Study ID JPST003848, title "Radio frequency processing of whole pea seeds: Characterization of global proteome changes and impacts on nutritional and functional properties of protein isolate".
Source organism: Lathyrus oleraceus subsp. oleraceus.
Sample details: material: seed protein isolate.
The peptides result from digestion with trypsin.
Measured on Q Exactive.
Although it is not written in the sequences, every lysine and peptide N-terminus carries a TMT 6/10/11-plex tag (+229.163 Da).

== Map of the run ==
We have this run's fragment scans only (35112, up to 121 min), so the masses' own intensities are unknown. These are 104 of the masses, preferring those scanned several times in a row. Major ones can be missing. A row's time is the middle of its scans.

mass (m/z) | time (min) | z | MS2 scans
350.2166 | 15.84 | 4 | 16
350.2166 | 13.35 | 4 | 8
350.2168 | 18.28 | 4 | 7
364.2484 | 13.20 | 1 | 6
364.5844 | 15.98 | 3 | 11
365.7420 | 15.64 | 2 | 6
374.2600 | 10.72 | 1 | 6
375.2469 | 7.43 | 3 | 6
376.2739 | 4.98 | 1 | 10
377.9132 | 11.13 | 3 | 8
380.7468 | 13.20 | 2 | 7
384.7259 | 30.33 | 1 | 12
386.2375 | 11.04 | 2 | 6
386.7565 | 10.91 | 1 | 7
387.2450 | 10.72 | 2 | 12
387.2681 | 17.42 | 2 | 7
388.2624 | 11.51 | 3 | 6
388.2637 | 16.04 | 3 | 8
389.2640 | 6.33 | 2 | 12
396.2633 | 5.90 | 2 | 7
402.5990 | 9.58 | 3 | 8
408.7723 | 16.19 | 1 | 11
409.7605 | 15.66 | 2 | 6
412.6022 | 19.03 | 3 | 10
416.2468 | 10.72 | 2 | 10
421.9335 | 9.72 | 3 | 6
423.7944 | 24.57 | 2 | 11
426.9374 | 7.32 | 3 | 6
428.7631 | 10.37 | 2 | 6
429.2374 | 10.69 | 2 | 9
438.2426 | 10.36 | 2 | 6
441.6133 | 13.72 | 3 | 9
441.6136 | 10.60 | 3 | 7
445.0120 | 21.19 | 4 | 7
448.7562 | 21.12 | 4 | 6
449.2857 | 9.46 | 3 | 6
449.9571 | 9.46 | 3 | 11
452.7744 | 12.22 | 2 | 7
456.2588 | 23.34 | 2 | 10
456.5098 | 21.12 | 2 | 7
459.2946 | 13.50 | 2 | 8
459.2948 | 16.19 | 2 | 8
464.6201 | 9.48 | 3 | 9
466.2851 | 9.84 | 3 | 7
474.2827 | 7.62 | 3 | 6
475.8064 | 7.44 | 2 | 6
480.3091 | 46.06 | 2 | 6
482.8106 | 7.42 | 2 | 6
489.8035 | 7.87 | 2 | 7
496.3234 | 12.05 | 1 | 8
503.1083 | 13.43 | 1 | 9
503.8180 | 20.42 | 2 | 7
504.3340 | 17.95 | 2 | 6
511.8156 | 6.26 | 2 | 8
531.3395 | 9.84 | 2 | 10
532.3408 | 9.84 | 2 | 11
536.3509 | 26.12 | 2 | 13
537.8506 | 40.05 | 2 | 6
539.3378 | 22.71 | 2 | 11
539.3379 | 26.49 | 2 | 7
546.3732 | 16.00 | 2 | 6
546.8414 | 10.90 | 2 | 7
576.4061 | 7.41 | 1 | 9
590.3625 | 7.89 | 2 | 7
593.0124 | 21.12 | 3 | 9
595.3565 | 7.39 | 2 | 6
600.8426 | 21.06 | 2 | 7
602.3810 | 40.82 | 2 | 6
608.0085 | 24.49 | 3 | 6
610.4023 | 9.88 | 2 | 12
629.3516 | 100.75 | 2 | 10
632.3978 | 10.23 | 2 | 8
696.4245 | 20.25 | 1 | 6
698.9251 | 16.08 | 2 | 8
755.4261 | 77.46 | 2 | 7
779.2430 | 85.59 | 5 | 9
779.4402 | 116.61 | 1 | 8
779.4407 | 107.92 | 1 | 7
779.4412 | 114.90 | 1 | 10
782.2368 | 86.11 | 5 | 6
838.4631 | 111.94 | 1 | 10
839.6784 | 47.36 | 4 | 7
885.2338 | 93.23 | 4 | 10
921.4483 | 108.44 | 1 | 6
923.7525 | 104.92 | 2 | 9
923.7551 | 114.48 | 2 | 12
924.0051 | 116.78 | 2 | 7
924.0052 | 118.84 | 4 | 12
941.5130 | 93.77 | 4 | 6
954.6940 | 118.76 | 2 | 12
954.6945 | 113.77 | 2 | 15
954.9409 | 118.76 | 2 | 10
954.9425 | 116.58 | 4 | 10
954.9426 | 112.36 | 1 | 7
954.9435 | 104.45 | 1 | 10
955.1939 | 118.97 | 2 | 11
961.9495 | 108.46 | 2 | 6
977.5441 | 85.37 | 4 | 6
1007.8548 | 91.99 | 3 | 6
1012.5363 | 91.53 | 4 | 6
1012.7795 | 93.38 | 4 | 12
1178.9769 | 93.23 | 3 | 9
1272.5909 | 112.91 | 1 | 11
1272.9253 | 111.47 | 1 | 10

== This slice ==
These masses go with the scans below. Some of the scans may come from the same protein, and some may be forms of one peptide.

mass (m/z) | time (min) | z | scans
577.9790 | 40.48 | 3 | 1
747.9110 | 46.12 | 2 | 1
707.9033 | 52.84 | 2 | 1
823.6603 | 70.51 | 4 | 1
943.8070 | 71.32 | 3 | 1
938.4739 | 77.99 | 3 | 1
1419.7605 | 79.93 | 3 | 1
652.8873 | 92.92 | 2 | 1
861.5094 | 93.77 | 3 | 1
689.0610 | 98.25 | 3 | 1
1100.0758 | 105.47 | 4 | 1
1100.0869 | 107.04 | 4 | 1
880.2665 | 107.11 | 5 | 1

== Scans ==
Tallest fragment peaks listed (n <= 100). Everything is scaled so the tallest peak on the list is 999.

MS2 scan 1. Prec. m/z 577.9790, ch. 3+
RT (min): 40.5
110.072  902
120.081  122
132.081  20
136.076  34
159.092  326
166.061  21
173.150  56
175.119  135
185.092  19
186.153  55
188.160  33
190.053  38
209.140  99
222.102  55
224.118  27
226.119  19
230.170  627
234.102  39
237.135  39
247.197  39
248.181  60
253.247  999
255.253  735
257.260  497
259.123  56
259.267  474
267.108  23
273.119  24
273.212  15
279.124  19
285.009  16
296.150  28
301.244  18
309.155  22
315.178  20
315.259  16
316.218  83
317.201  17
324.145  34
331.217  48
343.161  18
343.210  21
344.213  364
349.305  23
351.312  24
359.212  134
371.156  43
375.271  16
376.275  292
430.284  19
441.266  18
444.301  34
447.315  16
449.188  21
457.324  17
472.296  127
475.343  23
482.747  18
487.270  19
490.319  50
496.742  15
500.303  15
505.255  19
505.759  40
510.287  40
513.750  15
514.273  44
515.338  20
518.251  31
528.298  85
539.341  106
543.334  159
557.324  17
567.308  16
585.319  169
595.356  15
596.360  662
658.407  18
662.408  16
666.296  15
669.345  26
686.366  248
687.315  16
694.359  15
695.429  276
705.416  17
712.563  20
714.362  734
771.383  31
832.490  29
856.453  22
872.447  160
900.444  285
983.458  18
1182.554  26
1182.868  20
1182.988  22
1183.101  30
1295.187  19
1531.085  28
Peptide: NPSGEWHVGYK - very strong
Protein: tripeptidyl-peptidase II (KIW84_012936, A0A9D5BIU3)
Fragment assignments:
immonium H 110.07
immonium Y 136.08
immonium W 159.09
PS internal 185.09
HV-CO internal 209.14
intact tag 230.17
HV internal 237.14
WH-CO internal 296.15
a1 316.22
WH internal 324.15
b1 344.21
PSGE internal 371.16
y1 376.28
b2 441.27
a3 500.30
b3-H2O 510.29
b3 528.30
y2 539.34
a4 557.32
b4-H2O 567.31
b4 585.32
y3 596.36
a5 686.37
y4 695.43
b5 714.36
y5 832.49
a6 872.45
b6 900.44

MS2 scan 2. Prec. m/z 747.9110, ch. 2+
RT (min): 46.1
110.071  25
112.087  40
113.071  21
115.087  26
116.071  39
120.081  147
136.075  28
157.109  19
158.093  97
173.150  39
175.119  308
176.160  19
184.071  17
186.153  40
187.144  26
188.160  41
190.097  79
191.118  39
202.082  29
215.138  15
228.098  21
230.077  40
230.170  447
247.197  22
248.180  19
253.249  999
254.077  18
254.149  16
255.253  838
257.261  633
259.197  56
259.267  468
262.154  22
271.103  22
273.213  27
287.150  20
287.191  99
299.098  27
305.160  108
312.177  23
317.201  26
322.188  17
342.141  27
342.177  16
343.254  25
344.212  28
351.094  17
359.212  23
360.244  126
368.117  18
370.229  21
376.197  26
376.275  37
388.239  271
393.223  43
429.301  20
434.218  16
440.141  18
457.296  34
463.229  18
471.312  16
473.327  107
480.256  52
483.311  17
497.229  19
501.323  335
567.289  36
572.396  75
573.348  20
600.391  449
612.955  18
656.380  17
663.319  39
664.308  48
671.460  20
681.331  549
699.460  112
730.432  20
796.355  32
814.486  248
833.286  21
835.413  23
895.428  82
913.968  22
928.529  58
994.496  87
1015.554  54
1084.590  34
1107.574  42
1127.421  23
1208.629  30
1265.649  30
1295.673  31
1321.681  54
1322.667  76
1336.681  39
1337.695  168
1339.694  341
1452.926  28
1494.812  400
Peptide: GTIVVDNSSAFR - very strong
Protein: aspartate-semialdehyde dehydrogenase (KIW84_070154, A0A9D4VFF3)
Fragment assignments:
immonium R-NH3 112.09
immonium F 120.08
y1-H2O 157.11
y1-NH3 158.09
y1 175.12
intact tag 230.17
a1 259.20
b1 287.19
y2-NH3 305.16
y2 322.19
a2 360.24
b2-H2O 370.23
y3-NH3 376.20
b2 388.24
y3 393.22
y4-NH3 463.23
a3 473.33
y4 480.26
b3-H2O 483.31
b3 501.32
y5 567.29
a4 572.40
b4 600.39
y6-H2O 663.32
y6-NH3 664.31
a5 671.46
y6 681.33
b5 699.46
y7 796.36
b6 814.49
y8 895.43
b7 928.53
y9 994.50
b8 1015.55
b9-H2O 1084.59
y10 1107.57
y11 1208.63
prec 1494.81

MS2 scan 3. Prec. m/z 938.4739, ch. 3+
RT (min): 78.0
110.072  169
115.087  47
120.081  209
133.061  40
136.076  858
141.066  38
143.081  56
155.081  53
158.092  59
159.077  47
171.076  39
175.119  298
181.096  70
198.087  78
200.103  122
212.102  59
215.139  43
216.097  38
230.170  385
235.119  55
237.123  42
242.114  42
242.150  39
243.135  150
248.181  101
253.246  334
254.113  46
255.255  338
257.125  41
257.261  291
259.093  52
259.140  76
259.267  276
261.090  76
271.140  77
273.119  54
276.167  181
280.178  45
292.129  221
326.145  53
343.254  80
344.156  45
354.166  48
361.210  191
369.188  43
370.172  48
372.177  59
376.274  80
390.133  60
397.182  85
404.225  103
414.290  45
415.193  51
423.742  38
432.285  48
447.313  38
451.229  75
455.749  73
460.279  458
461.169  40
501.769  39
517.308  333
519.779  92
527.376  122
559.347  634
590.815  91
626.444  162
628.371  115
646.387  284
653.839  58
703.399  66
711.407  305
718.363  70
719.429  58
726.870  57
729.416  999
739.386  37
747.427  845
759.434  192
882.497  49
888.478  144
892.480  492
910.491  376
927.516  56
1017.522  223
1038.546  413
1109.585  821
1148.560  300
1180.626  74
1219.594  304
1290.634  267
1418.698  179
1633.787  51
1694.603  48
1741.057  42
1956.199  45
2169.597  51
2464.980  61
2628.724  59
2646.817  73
Peptide: MVVSTYQAASGAGAAAMEELELQTR - very strong
Protein: aspartate-semialdehyde dehydrogenase (KIW84_070154, A0A9D4VFF3)
Fragment assignments:
AA-CO internal 115.09
immonium Y 136.08
AS-H2O internal 141.07
AA internal 143.08
y1-NH3 158.09
AS internal 159.08
y1 175.12
ASG-H2O internal 198.09
QA internal 200.10
EL-CO internal 215.14
ASG internal 216.10
intact tag 230.17
LQ internal 242.15
EL internal 243.14
GAGA internal 257.13
EE internal 259.09
y2-NH3 259.14
ME internal 261.09
QAA internal 271.14
SGAG internal 273.12
y2 276.17
YQ internal 292.13
EEL-H2O internal 354.17
b1 361.21
EEL internal 372.18
MEE internal 390.13
y3 404.23
a2 432.29
b2 460.28
AMEE internal 461.17
y4 517.31
b3 559.35
b4-H2O 628.37
a5 719.43
b5-H2O 729.42
b5 747.43
y6 759.43
a6 882.50
y7 888.48
b6-H2O 892.48
b6 910.49
y8 1017.52
b7 1038.55
b8 1109.59
y9 1148.56
b9 1180.63
y10 1219.59
y11 1290.63
y13 1418.70
y16 1633.79

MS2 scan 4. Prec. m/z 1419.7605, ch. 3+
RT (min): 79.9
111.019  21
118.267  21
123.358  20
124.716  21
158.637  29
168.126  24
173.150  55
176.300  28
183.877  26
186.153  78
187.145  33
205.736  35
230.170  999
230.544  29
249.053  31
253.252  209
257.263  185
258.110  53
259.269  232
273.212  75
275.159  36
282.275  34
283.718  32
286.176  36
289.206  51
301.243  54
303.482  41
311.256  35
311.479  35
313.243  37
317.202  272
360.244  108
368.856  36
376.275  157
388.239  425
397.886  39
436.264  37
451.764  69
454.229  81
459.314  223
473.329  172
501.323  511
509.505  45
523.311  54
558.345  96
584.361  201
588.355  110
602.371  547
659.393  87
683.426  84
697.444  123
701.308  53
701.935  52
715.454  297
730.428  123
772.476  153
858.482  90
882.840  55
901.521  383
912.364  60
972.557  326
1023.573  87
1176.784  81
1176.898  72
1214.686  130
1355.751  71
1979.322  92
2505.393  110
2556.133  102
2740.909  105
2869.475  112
Peptide: no confident match

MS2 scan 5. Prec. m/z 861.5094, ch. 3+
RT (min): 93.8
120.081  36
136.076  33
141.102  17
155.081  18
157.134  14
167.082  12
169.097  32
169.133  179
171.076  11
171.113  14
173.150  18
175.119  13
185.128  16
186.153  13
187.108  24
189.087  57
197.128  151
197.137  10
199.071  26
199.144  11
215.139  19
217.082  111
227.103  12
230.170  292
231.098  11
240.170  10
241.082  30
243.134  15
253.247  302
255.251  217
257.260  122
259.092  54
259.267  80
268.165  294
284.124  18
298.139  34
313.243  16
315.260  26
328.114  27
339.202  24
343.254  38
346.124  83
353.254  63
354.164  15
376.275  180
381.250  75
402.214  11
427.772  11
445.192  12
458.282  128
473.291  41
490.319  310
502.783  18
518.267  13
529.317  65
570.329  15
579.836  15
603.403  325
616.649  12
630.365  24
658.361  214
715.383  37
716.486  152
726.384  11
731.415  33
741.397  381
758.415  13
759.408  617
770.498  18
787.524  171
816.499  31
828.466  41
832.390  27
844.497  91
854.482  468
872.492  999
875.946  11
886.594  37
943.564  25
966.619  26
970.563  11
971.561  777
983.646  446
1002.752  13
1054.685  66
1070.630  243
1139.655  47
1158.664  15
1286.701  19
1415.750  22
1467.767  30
Peptide: IDAETLVVSEELAPVAILNK - very strong
Protein: tripeptidyl-peptidase II (KIW84_012936, A0A9D5BIU3)
Fragment assignments:
AP-CO internal 141.10
LA-CO internal 157.13
AP internal 169.10
PV-CO internal 169.13
VA internal 171.11
LA internal 185.13
VS internal 187.11
SE-CO internal 189.09
PV internal 197.13
SE-H2O internal 199.07
VV internal 199.14
TL internal 215.14
SE internal 217.08
intact tag 230.17
ET internal 231.10
EE-H2O internal 241.08
EL internal 243.13
EE internal 259.09
APV internal 268.17
a1 315.26
SEE-H2O internal 328.11
APVA internal 339.20
b1 343.25
SEE internal 346.12
y1 376.28
LAPV internal 381.25
VSEE internal 445.19
b2 458.28
y2-NH3 473.29
y2 490.32
b3 529.32
y3 603.40
a4 630.37
b4 658.36
y4 716.49
a5 731.42
b5-H2O 741.40
b5 759.41
y5-NH3 770.50
y5 787.52
a6 844.50
b6-H2O 854.48
b6 872.49
y6 886.59
a7 943.56
y7-NH3 966.62
b7 971.56
y7 983.65
y8 1054.69
b8 1070.63
b9-H2O 1139.66
b10 1286.70
b11 1415.75

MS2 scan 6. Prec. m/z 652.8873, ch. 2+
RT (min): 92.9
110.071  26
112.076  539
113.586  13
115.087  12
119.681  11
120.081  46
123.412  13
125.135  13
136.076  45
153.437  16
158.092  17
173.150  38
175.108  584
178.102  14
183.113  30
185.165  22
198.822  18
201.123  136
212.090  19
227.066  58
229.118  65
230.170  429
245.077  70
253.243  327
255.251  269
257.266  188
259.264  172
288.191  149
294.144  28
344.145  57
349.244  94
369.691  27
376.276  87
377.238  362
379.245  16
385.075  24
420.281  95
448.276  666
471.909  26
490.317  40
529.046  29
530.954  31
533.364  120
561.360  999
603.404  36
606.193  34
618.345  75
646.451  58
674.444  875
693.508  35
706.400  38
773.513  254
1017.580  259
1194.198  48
Peptide: no reliable match

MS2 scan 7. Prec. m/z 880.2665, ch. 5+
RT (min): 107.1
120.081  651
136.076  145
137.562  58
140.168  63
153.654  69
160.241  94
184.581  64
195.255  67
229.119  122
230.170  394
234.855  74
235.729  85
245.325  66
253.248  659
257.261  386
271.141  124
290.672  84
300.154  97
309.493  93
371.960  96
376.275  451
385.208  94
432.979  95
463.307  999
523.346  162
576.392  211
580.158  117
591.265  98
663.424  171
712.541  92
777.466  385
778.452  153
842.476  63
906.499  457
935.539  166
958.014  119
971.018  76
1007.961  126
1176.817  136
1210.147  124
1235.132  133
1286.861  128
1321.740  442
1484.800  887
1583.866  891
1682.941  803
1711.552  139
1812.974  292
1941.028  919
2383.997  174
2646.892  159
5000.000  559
Peptide: LTFEDKEYVVEELTEDSFNGVDIALFSAGGSISK - strong
Protein: aspartate-semialdehyde dehydrogenase (KIW84_070154, A0A9D4VFF3)
Fragment assignments:
immonium F 120.08
immonium Y 136.08
VE internal 229.12
intact tag 230.17
NGV internal 271.14
DIA internal 300.15
y1 376.28
GVDI internal 385.21
y2 463.31
y3 576.39
y4 663.42
y6 777.47
b11 2+ 906.50
y8 935.54
b12 2+ 971.02
b7 1321.74
b8 1484.80
b9 1583.87
b10 1682.94
b12 1941.03

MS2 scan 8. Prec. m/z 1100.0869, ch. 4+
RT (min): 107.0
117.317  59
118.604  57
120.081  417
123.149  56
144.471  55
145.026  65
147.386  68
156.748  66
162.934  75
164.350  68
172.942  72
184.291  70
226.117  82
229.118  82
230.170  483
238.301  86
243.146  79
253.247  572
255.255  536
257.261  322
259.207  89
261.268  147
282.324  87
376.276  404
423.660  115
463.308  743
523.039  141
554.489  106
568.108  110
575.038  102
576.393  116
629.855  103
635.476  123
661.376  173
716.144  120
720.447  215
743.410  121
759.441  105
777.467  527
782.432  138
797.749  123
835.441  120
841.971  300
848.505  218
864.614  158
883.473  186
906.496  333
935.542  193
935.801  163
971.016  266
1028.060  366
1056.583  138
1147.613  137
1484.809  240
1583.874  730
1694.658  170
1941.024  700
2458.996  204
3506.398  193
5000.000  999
The same neutral mass as scan 7, in a different charge state and at about the same time. The peaks in common include scan 7's b11 2+, b12, b12 2+, y1, y2, y3, y6 and y8.
Peptide: LTFEDKEYVVEELTEDSFNGVDIALFSAGGSISK - strong
Protein: aspartate-semialdehyde dehydrogenase (KIW84_070154, A0A9D4VFF3)
Fragment assignments:
immonium F 120.08
VE internal 229.12
intact tag 230.17
y1 376.28
y2 463.31
y3 576.39
b7 2+ 661.38
y5 720.45
y6 777.47
b5 835.44
b10 2+ 841.97
y7 848.51
b11 2+ 906.50
y8 935.54
b12 2+ 971.02
b8 1484.81
b9 1583.87
b12 1941.02

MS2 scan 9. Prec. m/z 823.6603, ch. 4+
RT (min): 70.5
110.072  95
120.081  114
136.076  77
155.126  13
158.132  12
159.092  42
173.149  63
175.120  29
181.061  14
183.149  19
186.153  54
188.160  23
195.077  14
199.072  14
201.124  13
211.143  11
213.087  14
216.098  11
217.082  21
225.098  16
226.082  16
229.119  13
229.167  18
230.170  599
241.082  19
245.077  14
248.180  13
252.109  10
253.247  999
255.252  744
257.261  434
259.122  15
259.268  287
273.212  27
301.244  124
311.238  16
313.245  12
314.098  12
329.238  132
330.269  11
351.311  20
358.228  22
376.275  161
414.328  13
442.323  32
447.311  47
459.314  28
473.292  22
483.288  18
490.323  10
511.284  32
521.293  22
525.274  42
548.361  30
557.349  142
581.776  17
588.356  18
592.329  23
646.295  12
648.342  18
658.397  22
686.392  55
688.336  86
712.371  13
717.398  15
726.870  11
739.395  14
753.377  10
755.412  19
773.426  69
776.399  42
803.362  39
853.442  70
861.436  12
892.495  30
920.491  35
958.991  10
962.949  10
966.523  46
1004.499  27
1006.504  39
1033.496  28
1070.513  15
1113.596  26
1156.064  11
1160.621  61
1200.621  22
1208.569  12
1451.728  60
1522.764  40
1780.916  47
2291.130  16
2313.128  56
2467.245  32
Peptide: QYAFNLFSHNAPILSNGYNEEEM(ox)K at M+1 - weak or QYAFNLFSHNAPILSN(deam)GYNEEEM(ox)K - very weak or QYAFNLFSHNAPILSNGYN(deam)EEEM(ox)K - very weak or QYAFNLFSHNAP(ox)ILSNGYNEEEMK at M+1 - very weak
Protein: aspartate-semialdehyde dehydrogenase (KIW84_070154, A0A9D4VFF3)
Fragment assignments for the leading candidate:
immonium H 110.07
immonium F 120.08
immonium Y 136.08
intact tag 230.17
b1 358.23
y1 376.28
y2-CH4SO 459.31
b2 521.29
y3-CH4SO 588.36
b3 592.33
y4-CH4SO 717.40
b4 739.40
b11-NH3 2+ 753.38
b5 853.44
b6 966.52
b7 1113.60
b8 1200.62
b10 1451.73
b11 1522.76

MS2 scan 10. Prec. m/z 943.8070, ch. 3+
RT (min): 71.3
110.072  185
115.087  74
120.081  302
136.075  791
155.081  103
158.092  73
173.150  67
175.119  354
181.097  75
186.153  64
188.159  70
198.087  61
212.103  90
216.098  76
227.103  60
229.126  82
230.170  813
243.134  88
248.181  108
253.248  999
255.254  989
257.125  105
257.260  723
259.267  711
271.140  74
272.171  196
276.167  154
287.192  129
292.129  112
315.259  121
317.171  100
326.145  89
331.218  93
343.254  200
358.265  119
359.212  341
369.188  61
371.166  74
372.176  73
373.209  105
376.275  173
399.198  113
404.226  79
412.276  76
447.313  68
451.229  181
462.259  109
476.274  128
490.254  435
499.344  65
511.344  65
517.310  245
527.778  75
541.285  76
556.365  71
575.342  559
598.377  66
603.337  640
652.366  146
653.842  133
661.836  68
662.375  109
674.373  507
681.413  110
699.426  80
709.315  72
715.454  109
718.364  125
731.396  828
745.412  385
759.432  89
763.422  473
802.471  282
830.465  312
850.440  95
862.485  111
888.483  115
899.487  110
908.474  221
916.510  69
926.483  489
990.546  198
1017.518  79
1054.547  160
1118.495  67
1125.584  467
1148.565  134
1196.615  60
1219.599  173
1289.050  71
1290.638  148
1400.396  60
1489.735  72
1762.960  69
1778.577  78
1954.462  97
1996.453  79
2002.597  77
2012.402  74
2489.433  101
Relative to scan 3, this peptide measures about 16.00 Da heavier. Shared peaks include that scan's y3, y4, y6, y7, y8, y9, y10 and y11. Shifted by that mass: that scan's b2 to 476.27, b3 to 575.34, b5 to 763.42, b6 to 926.48, b7 to 1054.55.
Peptide: M(ox)VVSTYQAASGAGAAAMEELELQTR - very strong
Protein: aspartate-semialdehyde dehydrogenase (KIW84_070154, A0A9D4VFF3)
Fragment assignments:
immonium Y 136.08
y1-NH3 158.09
y1 175.12
ASG-H2O internal 198.09
ASG internal 216.10
intact tag 230.17
GAGA internal 257.13
QAA internal 271.14
y2 276.17
EEL internal 372.18
y3 404.23
b2-CH4SO 412.28
b2 476.27
b3-CH4SO 511.34
y4 517.31
b3 575.34
b4-CH4SO 598.38
b4 662.38
b5-CH4SO 699.43
b5-H2O 745.41
y6 759.43
b5 763.42
b6-CH4SO 862.49
y7 888.48
b6-H2O 908.47
b6 926.48
b7-CH4SO 990.55
y8 1017.52
b7 1054.55
b8 1125.58
y9 1148.57
b9 1196.62
y10 1219.60
y11 1290.64
y14 1489.74

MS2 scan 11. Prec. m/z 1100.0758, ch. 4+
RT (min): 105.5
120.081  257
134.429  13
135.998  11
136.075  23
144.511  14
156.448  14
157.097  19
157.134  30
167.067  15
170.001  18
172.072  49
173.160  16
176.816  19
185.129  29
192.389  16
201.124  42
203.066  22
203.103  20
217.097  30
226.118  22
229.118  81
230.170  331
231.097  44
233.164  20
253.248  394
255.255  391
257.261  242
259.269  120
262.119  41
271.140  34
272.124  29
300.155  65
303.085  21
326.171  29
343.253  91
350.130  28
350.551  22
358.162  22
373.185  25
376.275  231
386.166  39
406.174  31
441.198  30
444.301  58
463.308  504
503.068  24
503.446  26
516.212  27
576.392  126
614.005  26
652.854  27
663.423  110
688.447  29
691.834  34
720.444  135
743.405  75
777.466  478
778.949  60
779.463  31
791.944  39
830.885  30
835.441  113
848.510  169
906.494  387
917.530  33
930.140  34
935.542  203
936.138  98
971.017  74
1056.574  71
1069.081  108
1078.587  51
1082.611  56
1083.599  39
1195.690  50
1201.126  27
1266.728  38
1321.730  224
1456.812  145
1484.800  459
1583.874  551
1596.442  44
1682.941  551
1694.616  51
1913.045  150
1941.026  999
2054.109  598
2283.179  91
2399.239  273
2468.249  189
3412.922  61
The same neutral mass as scan 7, in a different charge state, but 2 min earlier. Shared peaks include scan 7's b12, b12 2+, y1, y2, y3, y4, y6 and y8.
Peptide: LTFEDKEYVVEELTEDSFNGVDIALFSAGGSISK - very strong
Protein: aspartate-semialdehyde dehydrogenase (KIW84_070154, A0A9D4VFF3)
Fragment assignments:
immonium F 120.08
immonium Y 136.08
GV internal 157.10
IA-CO internal 157.13
NG internal 172.07
IA internal 185.13
SI internal 201.12
DS internal 203.07
TE-CO internal 203.10
VE internal 229.12
intact tag 230.17
TE internal 231.10
FN internal 262.12
NGV internal 271.14
GVD internal 272.12
DIA internal 300.16
b1 343.25
VEE internal 358.16
y1 376.28
NGVD internal 386.17
SFNG internal 406.17
b2 444.30
y2 463.31
y3 576.39
b7-NH3 2+ 652.85
y4 663.42
y5 720.44
y6 777.47
b5 835.44
y7 848.51
b11 2+ 906.49
y8-H2O 917.53
y8 935.54
b12 2+ 971.02
b14-H2O 2+ 1069.08
y9 1082.61
y10 1195.69
y11 1266.73
b7 1321.73
a8 1456.81
b8 1484.80
b9 1583.87
b10 1682.94
b12 1941.03
b13 2054.11
b16 2399.24
b17-H2O 2468.25

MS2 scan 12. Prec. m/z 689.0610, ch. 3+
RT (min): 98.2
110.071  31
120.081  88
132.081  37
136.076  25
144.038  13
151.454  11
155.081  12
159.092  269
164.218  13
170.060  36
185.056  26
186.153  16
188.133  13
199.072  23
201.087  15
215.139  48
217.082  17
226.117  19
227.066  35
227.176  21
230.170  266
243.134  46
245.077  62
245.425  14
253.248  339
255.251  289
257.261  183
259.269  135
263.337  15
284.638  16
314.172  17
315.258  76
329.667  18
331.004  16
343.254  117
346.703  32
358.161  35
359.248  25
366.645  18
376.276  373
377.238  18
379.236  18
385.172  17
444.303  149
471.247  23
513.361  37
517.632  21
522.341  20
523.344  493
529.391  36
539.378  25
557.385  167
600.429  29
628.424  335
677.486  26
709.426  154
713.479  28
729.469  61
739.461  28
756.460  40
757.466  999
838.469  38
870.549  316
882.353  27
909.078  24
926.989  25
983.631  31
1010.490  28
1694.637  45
Peptide: ITIAEILEDEWFK - very strong
Protein: non-specific serine/threonine protein kinase (KIW84_020682, A0A9D4Y801)
Fragment assignments:
immonium F 120.08
immonium W 159.09
AE internal 201.09
TI internal 215.14
ED-CO internal 217.08
ED-H2O internal 227.07
IL internal 227.18
intact tag 230.17
EI internal 243.13
ED internal 245.08
IAE internal 314.17
a1 315.26
b1 343.25
y3-NH3 2+ 346.70
LED internal 358.16
y1-NH3 359.25
y1 376.28
b2 444.30
ILED internal 471.25
y2 523.34
a3 529.39
b3-H2O 539.38
b3 557.39
a4 600.43
b4 628.42
y3 709.43
a5 729.47
b5-H2O 739.46
b5 757.47
y4 838.47
b6 870.55
b7 983.63

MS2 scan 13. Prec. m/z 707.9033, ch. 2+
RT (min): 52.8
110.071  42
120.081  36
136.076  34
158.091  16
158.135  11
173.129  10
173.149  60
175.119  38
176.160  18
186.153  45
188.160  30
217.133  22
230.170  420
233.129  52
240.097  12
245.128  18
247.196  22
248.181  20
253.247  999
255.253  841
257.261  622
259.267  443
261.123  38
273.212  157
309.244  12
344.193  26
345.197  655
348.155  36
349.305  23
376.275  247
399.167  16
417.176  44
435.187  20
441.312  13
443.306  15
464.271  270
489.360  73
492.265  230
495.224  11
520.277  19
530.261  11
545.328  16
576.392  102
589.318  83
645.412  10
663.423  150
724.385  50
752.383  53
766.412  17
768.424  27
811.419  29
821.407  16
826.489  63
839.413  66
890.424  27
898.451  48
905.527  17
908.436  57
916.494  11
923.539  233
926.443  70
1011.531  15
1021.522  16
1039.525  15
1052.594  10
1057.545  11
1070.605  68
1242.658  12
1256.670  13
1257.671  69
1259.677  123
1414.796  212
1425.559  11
Peptide: DFPYSSIK - very strong
Protein: aspartate-semialdehyde dehydrogenase (KIW84_070154, A0A9D4VFF3)
Fragment assignments:
immonium F 120.08
immonium Y 136.08
intact tag 230.17
b1 345.20
PYS internal 348.16
y1 376.28
PYSS internal 435.19
a2 464.27
y2 489.36
b2 492.27
FPYS internal 495.22
y3 576.39
b3 589.32
y4-H2O 645.41
y4 663.42
a4 724.39
b4 752.38
a5 811.42
b5-H2O 821.41
y5 826.49
b5 839.41
a6 898.45
y6-H2O 905.53
b6-H2O 908.44
y6 923.54
b6 926.44
a7 1011.53
b7-H2O 1021.52
b7 1039.53
y7-H2O 1052.59
y7 1070.61
prec 1414.80

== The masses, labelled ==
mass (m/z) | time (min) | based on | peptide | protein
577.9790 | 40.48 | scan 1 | NPSGEWHVGYK | tripeptidyl-peptidase II (A0A9D5BIU3)
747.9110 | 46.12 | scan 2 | GTIVVDNSSAFR | aspartate-semialdehyde dehydrogenase (A0A9D4VFF3)
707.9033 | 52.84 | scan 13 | DFPYSSIK | aspartate-semialdehyde dehydrogenase (A0A9D4VFF3)
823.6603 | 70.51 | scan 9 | QYAFNLFSHNAPILSNGYNEEEM(ox)K at M+1 (modification uncertain) | aspartate-semialdehyde dehydrogenase (A0A9D4VFF3)
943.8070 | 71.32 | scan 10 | M(ox)VVSTYQAASGAGAAAMEELELQTR | aspartate-semialdehyde dehydrogenase (A0A9D4VFF3)
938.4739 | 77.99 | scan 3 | MVVSTYQAASGAGAAAMEELELQTR | aspartate-semialdehyde dehydrogenase (A0A9D4VFF3)
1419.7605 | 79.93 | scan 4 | unknown | -
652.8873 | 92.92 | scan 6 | unknown | -
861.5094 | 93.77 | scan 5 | IDAETLVVSEELAPVAILNK | tripeptidyl-peptidase II (A0A9D5BIU3)
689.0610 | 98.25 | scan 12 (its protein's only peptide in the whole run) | ITIAEILEDEWFK | non-specific serine/threonine protein kinase (A0A9D4Y801) (rests on one peptide)
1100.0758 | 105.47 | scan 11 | LTFEDKEYVVEELTEDSFNGVDIALFSAGGSISK | aspartate-semialdehyde dehydrogenase (A0A9D4VFF3)
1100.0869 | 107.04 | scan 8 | LTFEDKEYVVEELTEDSFNGVDIALFSAGGSISK | aspartate-semialdehyde dehydrogenase (A0A9D4VFF3)
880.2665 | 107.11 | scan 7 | LTFEDKEYVVEELTEDSFNGVDIALFSAGGSISK | aspartate-semialdehyde dehydrogenase (A0A9D4VFF3)

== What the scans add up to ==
- Scans 1 and 5: 2 peptides of tripeptidyl-peptidase II (KIW84_012936, A0A9D5BIU3). These scans cover residues 154-164 and 840-859 of its 1338 residues.
- Scans 2, 3, 7, 8, 9, 10, 11 and 13: 5 peptides of aspartate-semialdehyde dehydrogenase (KIW84_070154, A0A9D4VFF3). These scans cover residues 64-71, 83-116, 126-137, 193-217 and 233-256 of its 377 residues.